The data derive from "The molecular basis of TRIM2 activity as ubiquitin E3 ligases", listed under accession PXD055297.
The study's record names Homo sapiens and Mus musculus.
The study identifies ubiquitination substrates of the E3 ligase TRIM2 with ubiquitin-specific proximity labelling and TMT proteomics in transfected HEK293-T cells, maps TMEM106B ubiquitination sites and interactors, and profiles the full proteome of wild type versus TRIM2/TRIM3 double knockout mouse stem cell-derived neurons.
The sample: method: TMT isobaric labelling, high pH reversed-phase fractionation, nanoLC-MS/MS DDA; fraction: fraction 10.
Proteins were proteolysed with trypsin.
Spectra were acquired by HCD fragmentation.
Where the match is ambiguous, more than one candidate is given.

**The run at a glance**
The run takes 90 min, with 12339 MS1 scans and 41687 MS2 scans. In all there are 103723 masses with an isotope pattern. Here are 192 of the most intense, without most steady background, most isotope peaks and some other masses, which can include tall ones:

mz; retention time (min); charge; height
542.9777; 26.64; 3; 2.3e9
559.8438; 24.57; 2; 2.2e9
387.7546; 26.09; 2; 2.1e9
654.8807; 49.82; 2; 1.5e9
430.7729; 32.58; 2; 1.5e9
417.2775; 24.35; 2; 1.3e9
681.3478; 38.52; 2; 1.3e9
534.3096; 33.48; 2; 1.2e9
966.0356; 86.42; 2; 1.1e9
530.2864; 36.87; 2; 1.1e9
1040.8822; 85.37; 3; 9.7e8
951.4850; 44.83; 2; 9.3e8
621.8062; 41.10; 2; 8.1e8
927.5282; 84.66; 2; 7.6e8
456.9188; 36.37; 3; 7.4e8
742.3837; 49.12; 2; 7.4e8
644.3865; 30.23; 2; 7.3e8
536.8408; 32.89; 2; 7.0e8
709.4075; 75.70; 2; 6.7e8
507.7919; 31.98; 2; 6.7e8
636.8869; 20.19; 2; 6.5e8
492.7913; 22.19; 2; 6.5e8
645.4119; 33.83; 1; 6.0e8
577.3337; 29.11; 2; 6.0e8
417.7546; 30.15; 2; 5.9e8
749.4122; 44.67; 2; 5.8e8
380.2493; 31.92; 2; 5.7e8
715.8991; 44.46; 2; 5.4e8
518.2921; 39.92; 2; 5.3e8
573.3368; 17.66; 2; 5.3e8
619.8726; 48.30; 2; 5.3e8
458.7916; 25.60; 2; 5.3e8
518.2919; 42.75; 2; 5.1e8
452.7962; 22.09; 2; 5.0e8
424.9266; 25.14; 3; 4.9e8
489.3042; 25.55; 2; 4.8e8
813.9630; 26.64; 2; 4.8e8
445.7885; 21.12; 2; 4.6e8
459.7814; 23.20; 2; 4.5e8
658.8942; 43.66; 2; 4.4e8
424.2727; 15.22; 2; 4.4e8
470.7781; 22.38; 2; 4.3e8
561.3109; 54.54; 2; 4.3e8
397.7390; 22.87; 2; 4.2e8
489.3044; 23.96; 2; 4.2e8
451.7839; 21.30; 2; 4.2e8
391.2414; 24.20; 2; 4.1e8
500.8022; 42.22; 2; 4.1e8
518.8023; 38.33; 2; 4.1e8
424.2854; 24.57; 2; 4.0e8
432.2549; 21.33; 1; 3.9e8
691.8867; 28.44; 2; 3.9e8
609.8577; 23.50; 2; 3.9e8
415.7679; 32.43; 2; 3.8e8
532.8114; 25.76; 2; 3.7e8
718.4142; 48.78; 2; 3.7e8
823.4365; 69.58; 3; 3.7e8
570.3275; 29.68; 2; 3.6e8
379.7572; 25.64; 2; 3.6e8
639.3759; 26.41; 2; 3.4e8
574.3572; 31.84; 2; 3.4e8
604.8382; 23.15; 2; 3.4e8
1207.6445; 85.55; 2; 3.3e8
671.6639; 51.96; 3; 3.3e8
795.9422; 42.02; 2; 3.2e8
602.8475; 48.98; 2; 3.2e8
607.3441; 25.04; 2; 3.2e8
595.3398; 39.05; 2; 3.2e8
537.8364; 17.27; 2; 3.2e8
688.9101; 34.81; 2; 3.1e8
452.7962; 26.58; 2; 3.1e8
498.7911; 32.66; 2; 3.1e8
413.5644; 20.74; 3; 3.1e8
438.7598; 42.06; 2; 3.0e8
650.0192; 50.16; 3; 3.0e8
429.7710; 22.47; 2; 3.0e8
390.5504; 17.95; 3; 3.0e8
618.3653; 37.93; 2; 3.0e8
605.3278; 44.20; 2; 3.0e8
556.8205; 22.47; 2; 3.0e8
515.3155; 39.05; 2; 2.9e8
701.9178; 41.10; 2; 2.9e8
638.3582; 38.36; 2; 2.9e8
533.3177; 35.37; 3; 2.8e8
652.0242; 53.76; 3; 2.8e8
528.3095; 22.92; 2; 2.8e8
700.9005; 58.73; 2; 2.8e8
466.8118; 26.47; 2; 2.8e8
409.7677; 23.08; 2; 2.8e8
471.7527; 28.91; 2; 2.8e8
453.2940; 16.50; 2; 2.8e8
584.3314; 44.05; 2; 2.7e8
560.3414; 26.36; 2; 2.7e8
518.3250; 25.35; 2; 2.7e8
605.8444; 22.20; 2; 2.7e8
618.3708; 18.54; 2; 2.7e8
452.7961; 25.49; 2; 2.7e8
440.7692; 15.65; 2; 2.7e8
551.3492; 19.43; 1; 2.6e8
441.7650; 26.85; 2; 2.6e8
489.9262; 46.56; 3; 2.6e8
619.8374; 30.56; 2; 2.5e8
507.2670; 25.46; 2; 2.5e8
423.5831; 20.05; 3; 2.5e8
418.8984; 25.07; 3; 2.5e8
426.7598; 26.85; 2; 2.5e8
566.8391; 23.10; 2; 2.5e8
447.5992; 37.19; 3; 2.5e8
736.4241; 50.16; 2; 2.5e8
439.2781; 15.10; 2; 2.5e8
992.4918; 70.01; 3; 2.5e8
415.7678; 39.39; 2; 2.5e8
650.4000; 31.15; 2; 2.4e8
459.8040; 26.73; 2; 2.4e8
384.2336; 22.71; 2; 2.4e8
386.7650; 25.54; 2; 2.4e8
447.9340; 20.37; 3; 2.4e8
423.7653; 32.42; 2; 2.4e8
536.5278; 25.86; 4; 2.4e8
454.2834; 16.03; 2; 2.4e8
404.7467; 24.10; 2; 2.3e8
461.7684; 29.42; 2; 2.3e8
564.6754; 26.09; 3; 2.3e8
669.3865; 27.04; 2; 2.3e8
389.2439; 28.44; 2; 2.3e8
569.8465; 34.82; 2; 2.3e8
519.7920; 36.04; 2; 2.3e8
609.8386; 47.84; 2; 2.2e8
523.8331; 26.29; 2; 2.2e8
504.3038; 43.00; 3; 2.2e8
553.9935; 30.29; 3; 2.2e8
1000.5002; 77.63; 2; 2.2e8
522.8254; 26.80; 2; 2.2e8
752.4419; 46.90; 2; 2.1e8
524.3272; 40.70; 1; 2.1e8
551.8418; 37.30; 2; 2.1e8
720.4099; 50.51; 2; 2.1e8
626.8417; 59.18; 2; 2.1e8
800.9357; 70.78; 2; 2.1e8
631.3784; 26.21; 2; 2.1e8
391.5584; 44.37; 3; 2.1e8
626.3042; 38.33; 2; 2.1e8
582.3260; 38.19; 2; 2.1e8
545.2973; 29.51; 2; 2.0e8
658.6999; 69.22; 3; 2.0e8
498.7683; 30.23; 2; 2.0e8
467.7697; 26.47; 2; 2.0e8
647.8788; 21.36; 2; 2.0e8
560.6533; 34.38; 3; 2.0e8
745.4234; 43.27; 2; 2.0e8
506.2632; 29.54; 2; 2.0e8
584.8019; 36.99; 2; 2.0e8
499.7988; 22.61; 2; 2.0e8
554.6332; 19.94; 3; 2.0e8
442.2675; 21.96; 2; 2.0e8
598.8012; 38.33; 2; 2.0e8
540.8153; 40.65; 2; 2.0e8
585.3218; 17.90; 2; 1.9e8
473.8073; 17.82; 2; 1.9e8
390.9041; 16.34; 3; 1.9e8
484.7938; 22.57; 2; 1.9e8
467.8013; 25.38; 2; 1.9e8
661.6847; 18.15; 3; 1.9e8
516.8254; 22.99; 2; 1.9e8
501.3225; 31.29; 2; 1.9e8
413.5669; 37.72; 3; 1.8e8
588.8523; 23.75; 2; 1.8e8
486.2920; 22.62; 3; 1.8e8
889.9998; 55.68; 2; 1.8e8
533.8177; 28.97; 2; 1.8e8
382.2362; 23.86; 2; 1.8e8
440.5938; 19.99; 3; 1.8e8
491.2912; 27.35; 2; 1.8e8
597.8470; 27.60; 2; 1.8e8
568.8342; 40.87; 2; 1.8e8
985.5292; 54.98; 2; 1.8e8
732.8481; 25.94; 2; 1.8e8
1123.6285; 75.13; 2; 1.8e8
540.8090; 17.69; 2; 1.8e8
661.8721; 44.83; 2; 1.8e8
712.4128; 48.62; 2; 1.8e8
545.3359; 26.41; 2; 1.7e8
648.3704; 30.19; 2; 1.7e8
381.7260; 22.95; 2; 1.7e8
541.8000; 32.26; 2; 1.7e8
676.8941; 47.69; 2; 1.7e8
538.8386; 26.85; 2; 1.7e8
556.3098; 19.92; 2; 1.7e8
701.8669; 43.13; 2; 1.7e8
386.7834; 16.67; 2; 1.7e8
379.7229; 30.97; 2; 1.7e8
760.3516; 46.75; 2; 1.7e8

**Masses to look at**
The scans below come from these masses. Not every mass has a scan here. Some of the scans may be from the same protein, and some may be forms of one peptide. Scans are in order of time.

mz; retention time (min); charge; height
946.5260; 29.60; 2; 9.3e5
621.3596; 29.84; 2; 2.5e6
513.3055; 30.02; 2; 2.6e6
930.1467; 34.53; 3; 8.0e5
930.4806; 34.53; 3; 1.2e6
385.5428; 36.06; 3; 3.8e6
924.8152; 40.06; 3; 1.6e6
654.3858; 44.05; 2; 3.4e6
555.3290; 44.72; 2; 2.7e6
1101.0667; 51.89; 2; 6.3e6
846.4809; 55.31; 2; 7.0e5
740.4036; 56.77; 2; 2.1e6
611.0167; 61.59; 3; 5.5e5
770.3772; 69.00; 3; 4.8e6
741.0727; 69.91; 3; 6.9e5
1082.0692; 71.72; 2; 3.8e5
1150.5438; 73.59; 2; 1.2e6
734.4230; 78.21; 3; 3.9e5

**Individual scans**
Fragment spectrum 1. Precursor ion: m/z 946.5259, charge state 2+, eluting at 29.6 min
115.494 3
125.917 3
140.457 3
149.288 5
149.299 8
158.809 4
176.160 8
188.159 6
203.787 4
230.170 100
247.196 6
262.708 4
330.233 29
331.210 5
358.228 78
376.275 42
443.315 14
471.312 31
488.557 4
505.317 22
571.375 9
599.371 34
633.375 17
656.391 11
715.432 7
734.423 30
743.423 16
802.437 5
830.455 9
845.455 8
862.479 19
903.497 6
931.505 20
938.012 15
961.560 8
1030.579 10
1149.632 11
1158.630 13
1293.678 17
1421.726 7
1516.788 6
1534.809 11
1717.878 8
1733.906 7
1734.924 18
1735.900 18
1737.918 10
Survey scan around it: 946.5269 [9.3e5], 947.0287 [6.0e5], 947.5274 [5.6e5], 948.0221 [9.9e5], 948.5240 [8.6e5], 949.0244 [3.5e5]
Marked peaks: 376.275: y1, 505.317: y2, 633.375: y3, 734.423: y4, 862.479: y5, 1149.632: y8, 1293.678: y10, 358.228: b1, 471.312: b2, 599.371: b3, 656.391: b4, 743.423: b5, 830.455: b6, 931.505: b7, 1030.579: b8, 1158.630: b9, 1516.788: b12, 845.455: y5-NH3, 330.233: a1, 443.315: a2, 571.375: a3, 715.432: a5, 938.012: p-NH3^2, 230.170: intact tag
Proposed sequence: (+229.16)-QLQGSSTVQTQEK(+229.16)
Confidence: very high, 99%
Protein: Protein cramped-like (Cramp1, Q6PG95)

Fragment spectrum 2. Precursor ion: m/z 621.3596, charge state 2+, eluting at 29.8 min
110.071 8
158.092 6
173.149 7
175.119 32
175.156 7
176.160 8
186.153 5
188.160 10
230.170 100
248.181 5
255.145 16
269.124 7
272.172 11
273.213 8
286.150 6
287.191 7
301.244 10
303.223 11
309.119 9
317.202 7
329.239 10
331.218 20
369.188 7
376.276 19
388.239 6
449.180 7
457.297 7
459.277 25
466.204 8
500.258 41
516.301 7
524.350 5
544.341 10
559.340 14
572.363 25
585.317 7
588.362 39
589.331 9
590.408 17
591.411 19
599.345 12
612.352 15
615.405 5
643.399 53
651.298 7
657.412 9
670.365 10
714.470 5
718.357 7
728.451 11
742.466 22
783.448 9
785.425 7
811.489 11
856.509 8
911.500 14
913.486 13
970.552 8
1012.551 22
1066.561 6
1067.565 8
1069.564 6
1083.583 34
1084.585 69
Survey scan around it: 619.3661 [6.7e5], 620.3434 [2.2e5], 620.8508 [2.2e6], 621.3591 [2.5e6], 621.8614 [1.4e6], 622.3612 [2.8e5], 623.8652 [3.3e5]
Marked peaks: 175.119: y1, 272.172: y2, 785.425: y7, 913.486: y8, 329.239: b1, 457.297: b2, 657.412: b4, 728.451: b5, 856.509: b6, 970.552: b7, 158.092: y1-NH3, 255.145: y2-NH3, 369.188: y3-NH3, 301.244: a1, 612.352: p-H2O^2, 230.170: intact tag
Proposed sequence: (+229.16)-VQSLAQNPR
Confidence: very high, 99%
Protein: Protein cramped-like (Cramp1, Q6PG95)

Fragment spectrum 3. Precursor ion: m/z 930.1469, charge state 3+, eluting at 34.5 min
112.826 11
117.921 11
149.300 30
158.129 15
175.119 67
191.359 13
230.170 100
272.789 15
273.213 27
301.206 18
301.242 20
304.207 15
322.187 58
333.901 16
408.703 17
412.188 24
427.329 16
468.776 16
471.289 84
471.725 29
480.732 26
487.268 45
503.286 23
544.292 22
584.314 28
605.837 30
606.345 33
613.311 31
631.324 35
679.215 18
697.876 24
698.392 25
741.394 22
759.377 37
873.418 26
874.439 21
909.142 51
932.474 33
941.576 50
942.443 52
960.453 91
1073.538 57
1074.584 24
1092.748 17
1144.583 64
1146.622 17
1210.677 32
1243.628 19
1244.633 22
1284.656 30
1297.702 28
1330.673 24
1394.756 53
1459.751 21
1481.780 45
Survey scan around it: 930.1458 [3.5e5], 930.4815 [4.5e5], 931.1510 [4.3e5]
Marked peaks: 175.119: y1, 503.286: y6^2, 1244.633: y23^2, 301.206: b1, 487.268: b3, 544.292: b4, 631.324: b5, 759.377: b6, 873.418: b8, 960.453: b9, 1073.538: b10, 1144.583: b11, 1243.628: b12, 1330.673: b13, 584.314: y5-CH4SO, 471.289: y6-CH4SO^2, 1297.702: y10-CH4SO, 1394.756: y11-CH4SO, 1481.780: y12-CH4SO, 613.311: b5-H2O, 942.443: b9-H2O, 273.213: a1, 230.170: intact tag
Proposed sequence: (+229.16)-AGEGSQGGSLAVSPSPGDK(+229.16)PM(+15.99)TQR
Confidence: very high, 99%
Protein: Membrane protein FAM174A (Fam174a, Q9D3L0)

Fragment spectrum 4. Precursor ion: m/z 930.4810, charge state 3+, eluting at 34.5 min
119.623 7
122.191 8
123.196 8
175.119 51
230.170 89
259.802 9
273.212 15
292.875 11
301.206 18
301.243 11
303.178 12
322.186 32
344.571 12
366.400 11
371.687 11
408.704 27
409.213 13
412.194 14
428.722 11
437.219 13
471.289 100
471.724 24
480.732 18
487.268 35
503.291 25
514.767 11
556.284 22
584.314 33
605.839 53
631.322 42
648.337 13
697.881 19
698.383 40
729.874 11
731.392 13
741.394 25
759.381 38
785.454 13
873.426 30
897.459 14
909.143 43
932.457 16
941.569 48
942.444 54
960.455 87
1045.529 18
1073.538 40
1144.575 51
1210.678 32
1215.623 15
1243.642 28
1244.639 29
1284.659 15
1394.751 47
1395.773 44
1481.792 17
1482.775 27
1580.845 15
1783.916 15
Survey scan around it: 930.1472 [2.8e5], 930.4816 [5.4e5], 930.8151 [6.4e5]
Marked peaks: 175.119: y1, 303.178: y2, 503.291: y6^2, 729.874: y11^2, 301.206: b1, 487.268: b3, 631.322: b5, 759.381: b6, 873.426: b8, 960.455: b9, 1073.538: b10, 1144.575: b11, 1243.642: b12, 584.314: y5-CH4SO, 941.569: y6-CH4SO, 471.289: y6-CH4SO^2, 1210.678: y9-CH4SO, 1394.751: y11-CH4SO, 697.881: y11-CH4SO^2, 1481.792: y12-CH4SO, 1580.845: y13-CH4SO, 942.444: b9-H2O, 273.212: a1, 932.457: a9, 230.170: intact tag, 698.383: y11-CH4SO^2+i, 1244.639: b12+i
Proposed sequence: (+229.16)-AGEGSQGGSLAVSPSPGDK(+229.16)PM(+15.99)TQR picked at isotope +1
Confidence: high, 85%
Lower-ranked matches: (+229.16)-AGEGSQGGSLAVSPSP(+15.99)GDK(+229.16)PMTQR picked at isotope +1 (very low, 10%)
Protein: Membrane protein FAM174A (Fam174a, Q9D3L0)

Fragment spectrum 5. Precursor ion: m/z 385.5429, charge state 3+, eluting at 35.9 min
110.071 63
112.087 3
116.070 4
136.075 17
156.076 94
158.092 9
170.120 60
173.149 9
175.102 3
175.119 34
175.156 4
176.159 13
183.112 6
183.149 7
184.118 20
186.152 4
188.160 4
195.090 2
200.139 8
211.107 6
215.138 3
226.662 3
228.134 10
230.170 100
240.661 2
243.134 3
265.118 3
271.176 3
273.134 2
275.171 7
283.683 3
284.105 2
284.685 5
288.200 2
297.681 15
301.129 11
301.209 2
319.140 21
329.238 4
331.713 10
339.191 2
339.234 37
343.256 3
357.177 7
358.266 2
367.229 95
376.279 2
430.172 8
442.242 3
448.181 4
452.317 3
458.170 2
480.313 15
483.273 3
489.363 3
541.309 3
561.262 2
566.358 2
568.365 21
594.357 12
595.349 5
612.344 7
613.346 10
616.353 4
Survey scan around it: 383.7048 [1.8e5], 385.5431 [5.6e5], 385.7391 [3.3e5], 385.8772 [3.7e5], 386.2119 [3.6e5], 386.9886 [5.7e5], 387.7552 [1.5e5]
Marked peaks: 156.076: y1, 319.140: y2, 448.181: y3, 561.262: y4, 367.229: b1, 184.118: b1^2, 480.313: b2, 240.661: b2^2, 594.357: b3, 297.681: b3^2, 301.129: y2-H2O, 430.172: y3-H2O, 339.234: a1, 452.317: a2, 566.358: a3, 200.139: internal LN-CO, 215.138: internal LE-CO, 228.134: internal LN, 243.134: internal LE, 357.177: internal NLE, 110.071: imm. H, 136.075: imm. Y, 230.170: intact tag
Proposed sequence: (+229.16)-HLNLEYH
Confidence: high, 95%
Protein: Isocitrate dehydrogenase [NAD] subunit, mitochondrial (Idh3b, Q91VA7)

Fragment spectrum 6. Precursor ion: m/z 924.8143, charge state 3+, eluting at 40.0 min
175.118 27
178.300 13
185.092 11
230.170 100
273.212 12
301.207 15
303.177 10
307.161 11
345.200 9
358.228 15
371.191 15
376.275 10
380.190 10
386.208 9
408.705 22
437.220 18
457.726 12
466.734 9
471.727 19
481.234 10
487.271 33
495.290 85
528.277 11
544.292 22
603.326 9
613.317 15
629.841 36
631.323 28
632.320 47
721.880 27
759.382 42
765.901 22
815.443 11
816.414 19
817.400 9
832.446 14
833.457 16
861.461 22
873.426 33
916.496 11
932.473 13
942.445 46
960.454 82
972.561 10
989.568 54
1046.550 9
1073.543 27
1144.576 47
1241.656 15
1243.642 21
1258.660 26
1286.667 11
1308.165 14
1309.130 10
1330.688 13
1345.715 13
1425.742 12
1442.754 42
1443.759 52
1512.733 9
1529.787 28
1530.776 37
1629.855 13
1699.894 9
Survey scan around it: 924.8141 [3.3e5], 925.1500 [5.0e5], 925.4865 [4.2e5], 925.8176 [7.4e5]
Compared with scan 3, this peptide measures about 16.00 Da lighter. Shared peaks include scan 3's b6, b8, b9, b10, b11, b12, b13 and y1. Shifted by that mass, divided by the ion's charge: that scan's y6^2 to 495.290.
Marked peaks: 175.118: y1, 303.177: y2, 632.320: y5, 989.568: y6, 495.290: y6^2, 1258.660: y9, 629.841: y9^2, 1345.715: y10, 1442.754: y11, 721.880: y11^2, 1529.787: y12, 1699.894: y14, 301.207: b1, 358.228: b2, 487.271: b3, 544.292: b4, 631.323: b5, 759.382: b6, 816.414: b7, 873.426: b8, 960.454: b9, 1073.543: b10, 1144.576: b11, 1243.642: b12, 1330.688: b13, 386.208: y3-H2O, 972.561: y6-NH3, 1241.656: y9-NH3, 1425.742: y11-NH3, 613.317: b5-H2O, 942.445: b9-H2O, 273.212: a1, 603.326: a5, 185.092: internal SP, 371.191: internal VSPS, 230.170: intact tag, 1443.759: y11+i
Proposed sequence: (+229.16)-AGEGSQGGSLAVSPSPGDK(+229.16)PMTQR
Confidence: very high, 99%
Protein: Membrane protein FAM174A (Fam174a, Q9D3L0)

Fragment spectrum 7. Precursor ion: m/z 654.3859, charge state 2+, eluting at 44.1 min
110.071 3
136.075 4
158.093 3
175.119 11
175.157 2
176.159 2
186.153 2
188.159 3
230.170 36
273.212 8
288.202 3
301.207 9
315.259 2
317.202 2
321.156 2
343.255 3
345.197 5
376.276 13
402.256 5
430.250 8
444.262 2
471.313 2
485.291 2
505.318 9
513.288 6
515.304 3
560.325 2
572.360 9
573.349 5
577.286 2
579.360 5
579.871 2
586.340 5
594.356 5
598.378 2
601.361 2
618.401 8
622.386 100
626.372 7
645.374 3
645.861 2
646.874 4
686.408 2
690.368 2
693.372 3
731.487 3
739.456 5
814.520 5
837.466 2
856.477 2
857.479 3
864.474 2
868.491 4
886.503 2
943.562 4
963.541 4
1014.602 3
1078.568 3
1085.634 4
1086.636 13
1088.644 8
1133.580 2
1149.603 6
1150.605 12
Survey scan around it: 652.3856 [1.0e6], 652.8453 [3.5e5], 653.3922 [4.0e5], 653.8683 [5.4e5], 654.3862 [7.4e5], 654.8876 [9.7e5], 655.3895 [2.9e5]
Marked peaks: 376.276: y1, 505.318: y2, 618.401: y3, 731.487: y4, 301.207: b1, 430.250: b2, 577.286: b3, 690.368: b4, 814.520: y5-CH4SO, 943.562: y6-CH4SO, 513.288: b3-CH4SO, 626.372: b4-CH4SO, 739.456: b5-CH4SO, 273.212: a1, 402.256: a2, 622.386: p-CH4SO^2, 230.170: intact tag
Proposed sequence: (+229.16)-AEM(+15.99)IIEK(+229.16)
Confidence: very high, 98%
Protein: Retinoid-inducible serine carboxypeptidase (Scpep1, Q920A5)

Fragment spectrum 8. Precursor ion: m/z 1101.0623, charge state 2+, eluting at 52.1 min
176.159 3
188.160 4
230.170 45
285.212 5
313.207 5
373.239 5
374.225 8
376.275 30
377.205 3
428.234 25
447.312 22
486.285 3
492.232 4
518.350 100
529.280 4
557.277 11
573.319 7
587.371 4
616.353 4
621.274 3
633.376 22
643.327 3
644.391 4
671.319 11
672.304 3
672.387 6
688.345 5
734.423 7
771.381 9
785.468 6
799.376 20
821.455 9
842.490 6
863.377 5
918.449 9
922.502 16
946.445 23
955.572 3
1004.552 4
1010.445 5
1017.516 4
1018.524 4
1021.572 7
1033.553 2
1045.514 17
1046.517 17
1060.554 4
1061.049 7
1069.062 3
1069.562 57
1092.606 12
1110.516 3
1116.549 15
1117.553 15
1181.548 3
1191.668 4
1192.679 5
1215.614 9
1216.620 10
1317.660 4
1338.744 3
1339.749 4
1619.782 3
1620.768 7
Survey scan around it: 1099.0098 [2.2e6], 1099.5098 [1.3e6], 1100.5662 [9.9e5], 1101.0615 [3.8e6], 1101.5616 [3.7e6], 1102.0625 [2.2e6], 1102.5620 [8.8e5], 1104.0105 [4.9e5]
Marked peaks: 376.275: y1, 447.312: y2, 518.350: y3, 377.205: b1, 492.232: b2, 621.274: b3, 428.234: b2-CH4SO, 557.277: b3-CH4SO, 671.319: b4-CH4SO, 1317.660: b10-CH4SO, 1619.782: b13-CH4SO, 1069.062: p-CH4SO^2, 230.170: intact tag
Proposed sequence: (+229.16)-M(+15.99)DENEFVAVTSTNAAK(+229.16)
Confidence: high, 85%
Protein: Dihydropyrimidinase-related protein 4 (Dpysl4, O35098)

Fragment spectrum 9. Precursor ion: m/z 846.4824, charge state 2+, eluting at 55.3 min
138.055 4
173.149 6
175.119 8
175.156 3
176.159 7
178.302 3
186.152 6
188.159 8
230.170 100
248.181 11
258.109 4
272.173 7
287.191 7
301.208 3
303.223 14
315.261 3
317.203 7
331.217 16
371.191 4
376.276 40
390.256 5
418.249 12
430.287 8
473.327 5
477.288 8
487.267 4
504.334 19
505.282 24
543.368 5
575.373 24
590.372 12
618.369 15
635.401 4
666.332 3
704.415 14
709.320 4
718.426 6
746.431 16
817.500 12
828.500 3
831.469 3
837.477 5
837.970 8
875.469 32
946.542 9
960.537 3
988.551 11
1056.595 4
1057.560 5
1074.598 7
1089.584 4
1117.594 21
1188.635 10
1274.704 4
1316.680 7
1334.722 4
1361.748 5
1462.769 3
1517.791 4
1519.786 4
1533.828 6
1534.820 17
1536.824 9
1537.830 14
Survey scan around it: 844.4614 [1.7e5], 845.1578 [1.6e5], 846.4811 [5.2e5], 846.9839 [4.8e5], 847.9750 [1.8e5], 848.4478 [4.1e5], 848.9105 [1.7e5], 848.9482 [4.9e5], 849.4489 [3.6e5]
Marked peaks: 376.276: y1, 504.334: y2, 575.373: y3, 704.415: y4, 817.500: y5, 946.542: y6, 1074.598: y7, 1274.704: y9, 1361.748: y10, 331.217: b1, 418.249: b2, 505.282: b3, 618.369: b4, 746.431: b5, 875.469: b6, 988.551: b7, 1117.594: b8, 1188.635: b9, 1316.680: b10, 1056.595: y7-H2O, 1057.560: y7-NH3, 487.267: b3-H2O, 303.223: a1, 390.256: a2, 477.288: a3, 590.372: a4, 718.426: a5, 837.477: p-H2O^2, 837.970: p-NH3^2, 258.109: internal QE, 371.191: internal LQE, 230.170: intact tag
Proposed sequence: (+229.16)-TSSLQELEAQK(+229.16)
Confidence: very high, 99%
Protein: Epidermal growth factor receptor substrate 15-like 1 (Eps15l1, Q60902)

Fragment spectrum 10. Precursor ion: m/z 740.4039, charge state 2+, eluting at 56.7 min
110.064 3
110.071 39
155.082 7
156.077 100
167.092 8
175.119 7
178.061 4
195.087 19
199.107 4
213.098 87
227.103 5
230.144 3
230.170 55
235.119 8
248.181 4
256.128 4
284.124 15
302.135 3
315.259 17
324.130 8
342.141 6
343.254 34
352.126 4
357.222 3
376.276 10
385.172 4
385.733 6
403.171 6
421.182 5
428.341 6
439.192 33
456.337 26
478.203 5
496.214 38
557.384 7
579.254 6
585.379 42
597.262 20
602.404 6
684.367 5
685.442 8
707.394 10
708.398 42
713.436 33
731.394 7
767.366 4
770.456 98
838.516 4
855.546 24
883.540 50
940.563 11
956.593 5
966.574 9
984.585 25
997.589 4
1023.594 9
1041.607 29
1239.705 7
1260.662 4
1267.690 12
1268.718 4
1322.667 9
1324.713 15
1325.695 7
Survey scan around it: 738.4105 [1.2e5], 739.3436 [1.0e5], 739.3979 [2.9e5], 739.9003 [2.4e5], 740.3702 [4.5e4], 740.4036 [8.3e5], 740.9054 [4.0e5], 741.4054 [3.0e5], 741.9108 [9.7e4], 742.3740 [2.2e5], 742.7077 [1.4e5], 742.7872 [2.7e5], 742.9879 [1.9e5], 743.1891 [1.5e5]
Marked peaks: 156.077: y1, 213.098: y2, 342.141: y3, 439.192: y4, 496.214: y5, 597.262: y6, 767.366: y8, 343.254: b1, 456.337: b2, 585.379: b3, 713.436: b4, 770.456: b5, 883.540: b6, 984.585: b7, 1041.607: b8, 1267.690: b10, 1324.713: b11, 195.087: y2-H2O, 324.130: y3-H2O, 421.182: y4-H2O, 478.203: y5-H2O, 579.254: y6-H2O, 966.574: b7-H2O, 1023.594: b8-H2O, 315.259: a1, 428.341: a2, 557.384: a3, 685.442: a4, 855.546: a6, 956.593: a7, 1239.705: a10, 731.394: p-H2O^2, 155.082: internal GP, 199.107: internal PE-CO, 227.103: internal PE, 256.128: internal TGP, 284.124: internal GPE, 385.172: internal TGPE, 110.071: imm. H, 230.170: intact tag
Proposed sequence: (+229.16)-LLEQGITGPEGH
Confidence: very high, 99%
Protein: Dihydropyrimidinase-related protein 4 (Dpysl4, O35098)

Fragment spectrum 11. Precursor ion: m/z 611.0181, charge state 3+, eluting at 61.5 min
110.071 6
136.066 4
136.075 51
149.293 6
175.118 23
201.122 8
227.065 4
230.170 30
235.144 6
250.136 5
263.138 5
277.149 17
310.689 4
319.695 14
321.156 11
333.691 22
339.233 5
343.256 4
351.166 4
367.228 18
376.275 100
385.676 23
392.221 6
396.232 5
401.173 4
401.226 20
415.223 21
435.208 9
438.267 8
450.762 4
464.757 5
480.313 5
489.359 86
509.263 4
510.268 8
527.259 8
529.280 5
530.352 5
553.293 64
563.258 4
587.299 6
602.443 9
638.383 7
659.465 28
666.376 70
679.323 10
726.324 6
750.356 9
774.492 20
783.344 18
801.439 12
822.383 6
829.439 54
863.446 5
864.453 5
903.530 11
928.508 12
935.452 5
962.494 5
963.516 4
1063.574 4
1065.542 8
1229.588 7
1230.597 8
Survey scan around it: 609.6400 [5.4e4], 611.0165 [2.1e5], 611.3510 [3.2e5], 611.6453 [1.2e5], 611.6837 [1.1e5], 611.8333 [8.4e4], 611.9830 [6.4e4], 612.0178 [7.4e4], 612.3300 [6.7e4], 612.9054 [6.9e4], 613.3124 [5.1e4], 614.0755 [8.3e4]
Marked peaks: 376.275: y1, 489.359: y2, 602.443: y3, 659.465: y4, 774.492: y5, 903.530: y6, 367.228: b1, 438.267: b2, 553.293: b3, 277.149: b3^2, 666.376: b4, 333.691: b4^2, 829.439: b5, 415.223: b5^2, 928.508: b6, 464.757: b6^2, 529.280: b7^2, 1229.588: b9, 339.233: a1, 638.383: a4, 801.439: a5, 235.144: internal YV-CO, 263.138: internal YV, 110.071: imm. H, 136.075: imm. Y, 230.170: intact tag, 1230.597: b9+i
Proposed sequence: (+229.16)-HADLYVEDGLIK(+229.16)
Confidence: very high, 99%
Protein: Dihydropyrimidinase-related protein 4 (Dpysl4, O35098)

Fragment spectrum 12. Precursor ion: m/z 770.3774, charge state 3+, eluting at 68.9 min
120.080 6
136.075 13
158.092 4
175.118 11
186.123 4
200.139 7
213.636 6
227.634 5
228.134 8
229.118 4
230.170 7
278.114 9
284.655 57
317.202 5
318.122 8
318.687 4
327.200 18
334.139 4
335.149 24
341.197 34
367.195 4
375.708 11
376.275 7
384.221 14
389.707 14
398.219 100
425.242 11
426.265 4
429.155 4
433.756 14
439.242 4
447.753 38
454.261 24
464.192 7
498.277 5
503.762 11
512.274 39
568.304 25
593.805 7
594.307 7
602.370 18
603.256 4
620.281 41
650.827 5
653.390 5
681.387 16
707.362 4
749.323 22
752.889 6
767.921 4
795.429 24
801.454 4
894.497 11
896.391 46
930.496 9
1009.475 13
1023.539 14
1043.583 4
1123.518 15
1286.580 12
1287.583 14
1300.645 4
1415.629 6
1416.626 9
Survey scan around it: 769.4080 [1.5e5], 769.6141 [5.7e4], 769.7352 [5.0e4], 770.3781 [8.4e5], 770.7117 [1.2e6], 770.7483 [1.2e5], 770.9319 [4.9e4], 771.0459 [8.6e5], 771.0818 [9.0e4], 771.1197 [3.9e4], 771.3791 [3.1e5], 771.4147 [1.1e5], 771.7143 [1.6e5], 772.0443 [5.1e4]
Marked peaks: 175.118: y1, 335.149: y2, 464.192: y3, 620.281: y5, 749.323: y6, 896.391: y7, 1009.475: y8, 1123.518: y9, 1286.580: y10, 1415.629: y11, 317.202: b1, 454.261: b2, 227.634: b2^2, 568.304: b3, 284.655: b3^2, 681.387: b4, 341.197: b4^2, 795.429: b5, 398.219: b5^2, 894.497: b6, 447.753: b6^2, 1023.539: b7, 512.274: b7^2, 593.805: b8^2, 1300.645: b9, 650.827: b9^2, 707.362: b10^2, 158.092: y1-NH3, 318.122: y2-NH3, 603.256: y5-NH3, 389.707: b5-NH3^2, 439.242: b6-NH3^2, 503.762: b7-NH3^2, 426.265: a2, 653.390: a4, 200.139: internal NL-CO, 228.134: internal NL, 229.118: internal VE, 278.114: internal YN, 327.200: internal LNV, 334.139: internal FEG, 120.080: imm. F, 136.075: imm. Y, 230.170: intact tag, 594.307: b8^2+i, 1287.583: y10+i, 1416.626: y11+i
Proposed sequence: (+229.16)-SHNLNVEYNIFEGVEC(+57.02)R
Confidence: very high, 99%
Protein: Dihydropyrimidinase-related protein 4 (Dpysl4, O35098)

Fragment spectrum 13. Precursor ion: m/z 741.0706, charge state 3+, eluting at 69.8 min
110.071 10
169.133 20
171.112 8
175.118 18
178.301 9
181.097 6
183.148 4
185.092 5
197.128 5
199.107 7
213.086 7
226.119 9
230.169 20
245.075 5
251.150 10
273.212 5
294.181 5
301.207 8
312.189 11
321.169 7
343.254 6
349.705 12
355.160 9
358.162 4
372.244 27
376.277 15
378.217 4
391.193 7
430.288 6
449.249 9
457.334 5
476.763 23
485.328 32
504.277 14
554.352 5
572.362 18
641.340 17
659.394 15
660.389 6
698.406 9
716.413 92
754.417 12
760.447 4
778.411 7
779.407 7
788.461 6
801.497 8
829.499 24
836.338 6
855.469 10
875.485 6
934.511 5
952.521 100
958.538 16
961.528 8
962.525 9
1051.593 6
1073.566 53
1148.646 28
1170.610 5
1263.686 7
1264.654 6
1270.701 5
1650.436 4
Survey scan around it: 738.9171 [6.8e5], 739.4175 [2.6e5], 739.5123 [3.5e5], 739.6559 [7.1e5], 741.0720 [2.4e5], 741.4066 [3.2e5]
Marked peaks: 175.118: y1, 391.193: y3, 504.277: y4, 641.340: y5, 321.169: y5^2, 754.417: y6, 855.469: y7, 952.521: y8, 476.763: y8^2, 1051.593: y9, 1148.646: y10, 1263.686: y11, 301.207: b1, 372.244: b2, 485.328: b3, 572.362: b4, 659.394: b5, 716.413: b6, 829.499: b7, 958.538: b8, 1073.566: b9, 1170.610: b10, 934.511: y8-H2O, 554.352: b4-H2O, 698.406: b6-H2O, 273.212: a1, 457.334: a3, 801.497: a7, 169.133: internal PV-CO, 171.112: internal GI, 181.097: internal PT-H2O, 185.092: internal DP-CO, 197.128: internal PV, 199.107: internal PT, 213.086: internal DP, 245.075: internal ED, 251.150: internal LH, 294.181: internal PVP, 312.189: internal PTL, 358.162: internal IED, 449.249: internal PTLH, 110.071: imm. H, 230.169: intact tag
Proposed sequence: (+229.16)-AAISSGIEDPVPTLHLTDR
Confidence: very high, 99%
Protein: CCR4-NOT transcription complex subunit 3 (Cnot3, Q8K0V4)

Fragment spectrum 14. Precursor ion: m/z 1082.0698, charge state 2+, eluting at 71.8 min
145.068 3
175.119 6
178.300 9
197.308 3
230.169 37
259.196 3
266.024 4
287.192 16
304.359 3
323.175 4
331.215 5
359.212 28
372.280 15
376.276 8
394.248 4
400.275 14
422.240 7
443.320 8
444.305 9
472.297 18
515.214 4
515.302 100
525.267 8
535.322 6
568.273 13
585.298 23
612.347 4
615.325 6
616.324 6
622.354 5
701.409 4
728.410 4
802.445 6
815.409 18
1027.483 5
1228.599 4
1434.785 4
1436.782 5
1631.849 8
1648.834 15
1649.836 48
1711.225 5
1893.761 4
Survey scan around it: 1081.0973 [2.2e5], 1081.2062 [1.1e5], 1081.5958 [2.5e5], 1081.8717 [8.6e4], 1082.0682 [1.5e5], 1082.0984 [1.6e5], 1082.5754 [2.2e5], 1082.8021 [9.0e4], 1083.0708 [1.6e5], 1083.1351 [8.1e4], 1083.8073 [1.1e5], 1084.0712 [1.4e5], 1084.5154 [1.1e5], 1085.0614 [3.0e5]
Marked peaks: 175.119: y1, 585.298: y5, 815.409: y7, 1027.483: y9, 1648.834: y15, 287.192: b1, 400.275: b2, 515.302: b3, 568.273: y5-NH3, 259.196: a1, 372.280: a2, 422.240: internal PPQV, 535.322: internal PPQVL, 622.354: internal PPQVLS, 230.169: intact tag
Proposed sequence: (+229.16)-GIDPPQVLSPDMVPPSER
Confidence: high, 90%
Protein: Epidermal growth factor receptor substrate 15-like 1 (Eps15l1, Q60902)

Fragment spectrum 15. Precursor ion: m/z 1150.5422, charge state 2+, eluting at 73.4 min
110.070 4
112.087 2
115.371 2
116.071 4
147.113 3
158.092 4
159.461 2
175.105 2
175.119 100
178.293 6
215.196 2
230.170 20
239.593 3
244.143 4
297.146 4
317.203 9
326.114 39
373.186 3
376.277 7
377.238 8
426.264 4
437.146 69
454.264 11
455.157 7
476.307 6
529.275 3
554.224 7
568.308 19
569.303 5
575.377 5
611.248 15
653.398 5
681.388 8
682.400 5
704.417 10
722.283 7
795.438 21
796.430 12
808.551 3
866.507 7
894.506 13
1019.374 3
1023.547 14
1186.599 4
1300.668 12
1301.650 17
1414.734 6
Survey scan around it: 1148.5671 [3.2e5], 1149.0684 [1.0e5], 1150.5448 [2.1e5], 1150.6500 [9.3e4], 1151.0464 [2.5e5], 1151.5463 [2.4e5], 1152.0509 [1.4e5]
Compared with scan 12, this peptide measures about 9.04 Da lighter. Recurring here: that scan's b2, b3, b4, b5, b6, b7, b9 and y1. Shifted by that mass: that scan's y2 to 326.114, y3 to 455.157, y5 to 611.248.
Marked peaks: 175.119: y1, 326.114: y2, 455.157: y3, 554.224: y4, 611.248: y5, 317.203: b1, 454.264: b2, 568.308: b3, 681.388: b4, 795.438: b5, 894.506: b6, 1023.547: b7, 1186.599: b8, 1300.668: b9, 158.092: y1-NH3, 437.146: y3-H2O, 722.283: y6-H2O, 426.264: a2, 653.398: a4, 866.507: a6, 110.070: imm. H, 112.087: imm. R-NH3, 230.170: intact tag
Proposed sequence: (+229.16)-SHNLNVEYNIFEGVEC(+47.98)R
Confidence: high, 90%
Protein: Dihydropyrimidinase-related protein 4 (Dpysl4, O35098)

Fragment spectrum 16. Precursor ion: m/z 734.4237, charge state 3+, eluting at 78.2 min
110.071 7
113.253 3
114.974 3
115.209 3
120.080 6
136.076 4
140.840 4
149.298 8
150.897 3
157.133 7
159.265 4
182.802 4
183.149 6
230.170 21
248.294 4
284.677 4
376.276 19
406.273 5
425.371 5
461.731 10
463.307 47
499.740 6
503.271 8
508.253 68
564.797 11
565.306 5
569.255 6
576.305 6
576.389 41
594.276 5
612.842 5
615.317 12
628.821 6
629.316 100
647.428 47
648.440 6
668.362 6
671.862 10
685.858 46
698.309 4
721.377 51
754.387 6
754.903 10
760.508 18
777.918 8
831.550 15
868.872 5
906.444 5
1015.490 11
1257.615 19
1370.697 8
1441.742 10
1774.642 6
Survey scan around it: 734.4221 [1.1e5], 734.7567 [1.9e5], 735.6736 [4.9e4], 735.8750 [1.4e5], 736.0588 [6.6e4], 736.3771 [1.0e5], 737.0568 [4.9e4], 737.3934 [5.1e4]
Marked peaks: 376.276: y1, 463.307: y2, 576.389: y3, 647.428: y4, 760.508: y5, 831.550: y6, 1015.490: b6, 508.253: b6^2, 564.797: b7^2, 1257.615: b8, 629.316: b8^2, 1370.697: b9, 685.858: b9^2, 1441.742: b10, 721.377: b10^2, 777.918: b11^2, 499.740: b6-NH3^2, 230.170: intact tag
Proposed sequence: (+229.16)-RQEQEDLELAIALSK(+229.16)
Confidence: very high, 99%
Protein: Epidermal growth factor receptor substrate 15-like 1 (Eps15l1, Q60902)

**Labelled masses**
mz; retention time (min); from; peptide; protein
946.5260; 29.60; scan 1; (+229.16)-QLQGSSTVQTQEK(+229.16); Cramp1
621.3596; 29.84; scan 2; (+229.16)-VQSLAQNPR; Cramp1
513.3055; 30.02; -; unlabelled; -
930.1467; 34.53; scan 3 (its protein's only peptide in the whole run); (+229.16)-AGEGSQGGSLAVSPSPGDK(+229.16)PM(+15.99)TQR; Fam174a (rests on one peptide)
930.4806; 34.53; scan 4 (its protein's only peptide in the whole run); (+229.16)-AGEGSQGGSLAVSPSPGDK(+229.16)PM(+15.99)TQR picked at isotope +1 (site uncertain); Fam174a (rests on one peptide)
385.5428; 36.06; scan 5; (+229.16)-HLNLEYH; Idh3b
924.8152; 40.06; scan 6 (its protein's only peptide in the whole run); (+229.16)-AGEGSQGGSLAVSPSPGDK(+229.16)PMTQR; Fam174a (rests on one peptide)
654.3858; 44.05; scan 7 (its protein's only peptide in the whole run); (+229.16)-AEM(+15.99)IIEK(+229.16); Scpep1 (rests on one peptide)
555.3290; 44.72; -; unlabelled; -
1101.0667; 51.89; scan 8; (+229.16)-M(+15.99)DENEFVAVTSTNAAK(+229.16); Dpysl4
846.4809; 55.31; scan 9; (+229.16)-TSSLQELEAQK(+229.16); Eps15l1
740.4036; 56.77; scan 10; (+229.16)-LLEQGITGPEGH; Dpysl4
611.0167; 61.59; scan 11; (+229.16)-HADLYVEDGLIK(+229.16); Dpysl4
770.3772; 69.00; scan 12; (+229.16)-SHNLNVEYNIFEGVEC(+57.02)R; Dpysl4
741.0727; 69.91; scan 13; (+229.16)-AAISSGIEDPVPTLHLTDR; Cnot3
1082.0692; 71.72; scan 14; (+229.16)-GIDPPQVLSPDMVPPSER; Eps15l1
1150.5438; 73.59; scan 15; (+229.16)-SHNLNVEYNIFEGVEC(+47.98)R; Dpysl4
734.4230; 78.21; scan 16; (+229.16)-RQEQEDLELAIALSK(+229.16); Eps15l1

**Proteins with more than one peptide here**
- Scans 1 and 2: 2 peptides of Protein cramped-like (Cramp1, Q6PG95). These scans cover residues 333-341 and 378-390 of its 1285 residues.
- Scans 8, 10, 11, 12 and 15: 4 peptides of Dihydropyrimidinase-related protein 4 (Dpysl4, O35098). These scans cover residues 32-43, 212-223, 375-390 and 424-440 of its 572 residues.
- Scans 9, 14 and 16: 3 peptides of Epidermal growth factor receptor substrate 15-like 1 (Eps15l1, Q60902). These scans cover residues 345-362, 430-440 and 888-902 of its 907 residues.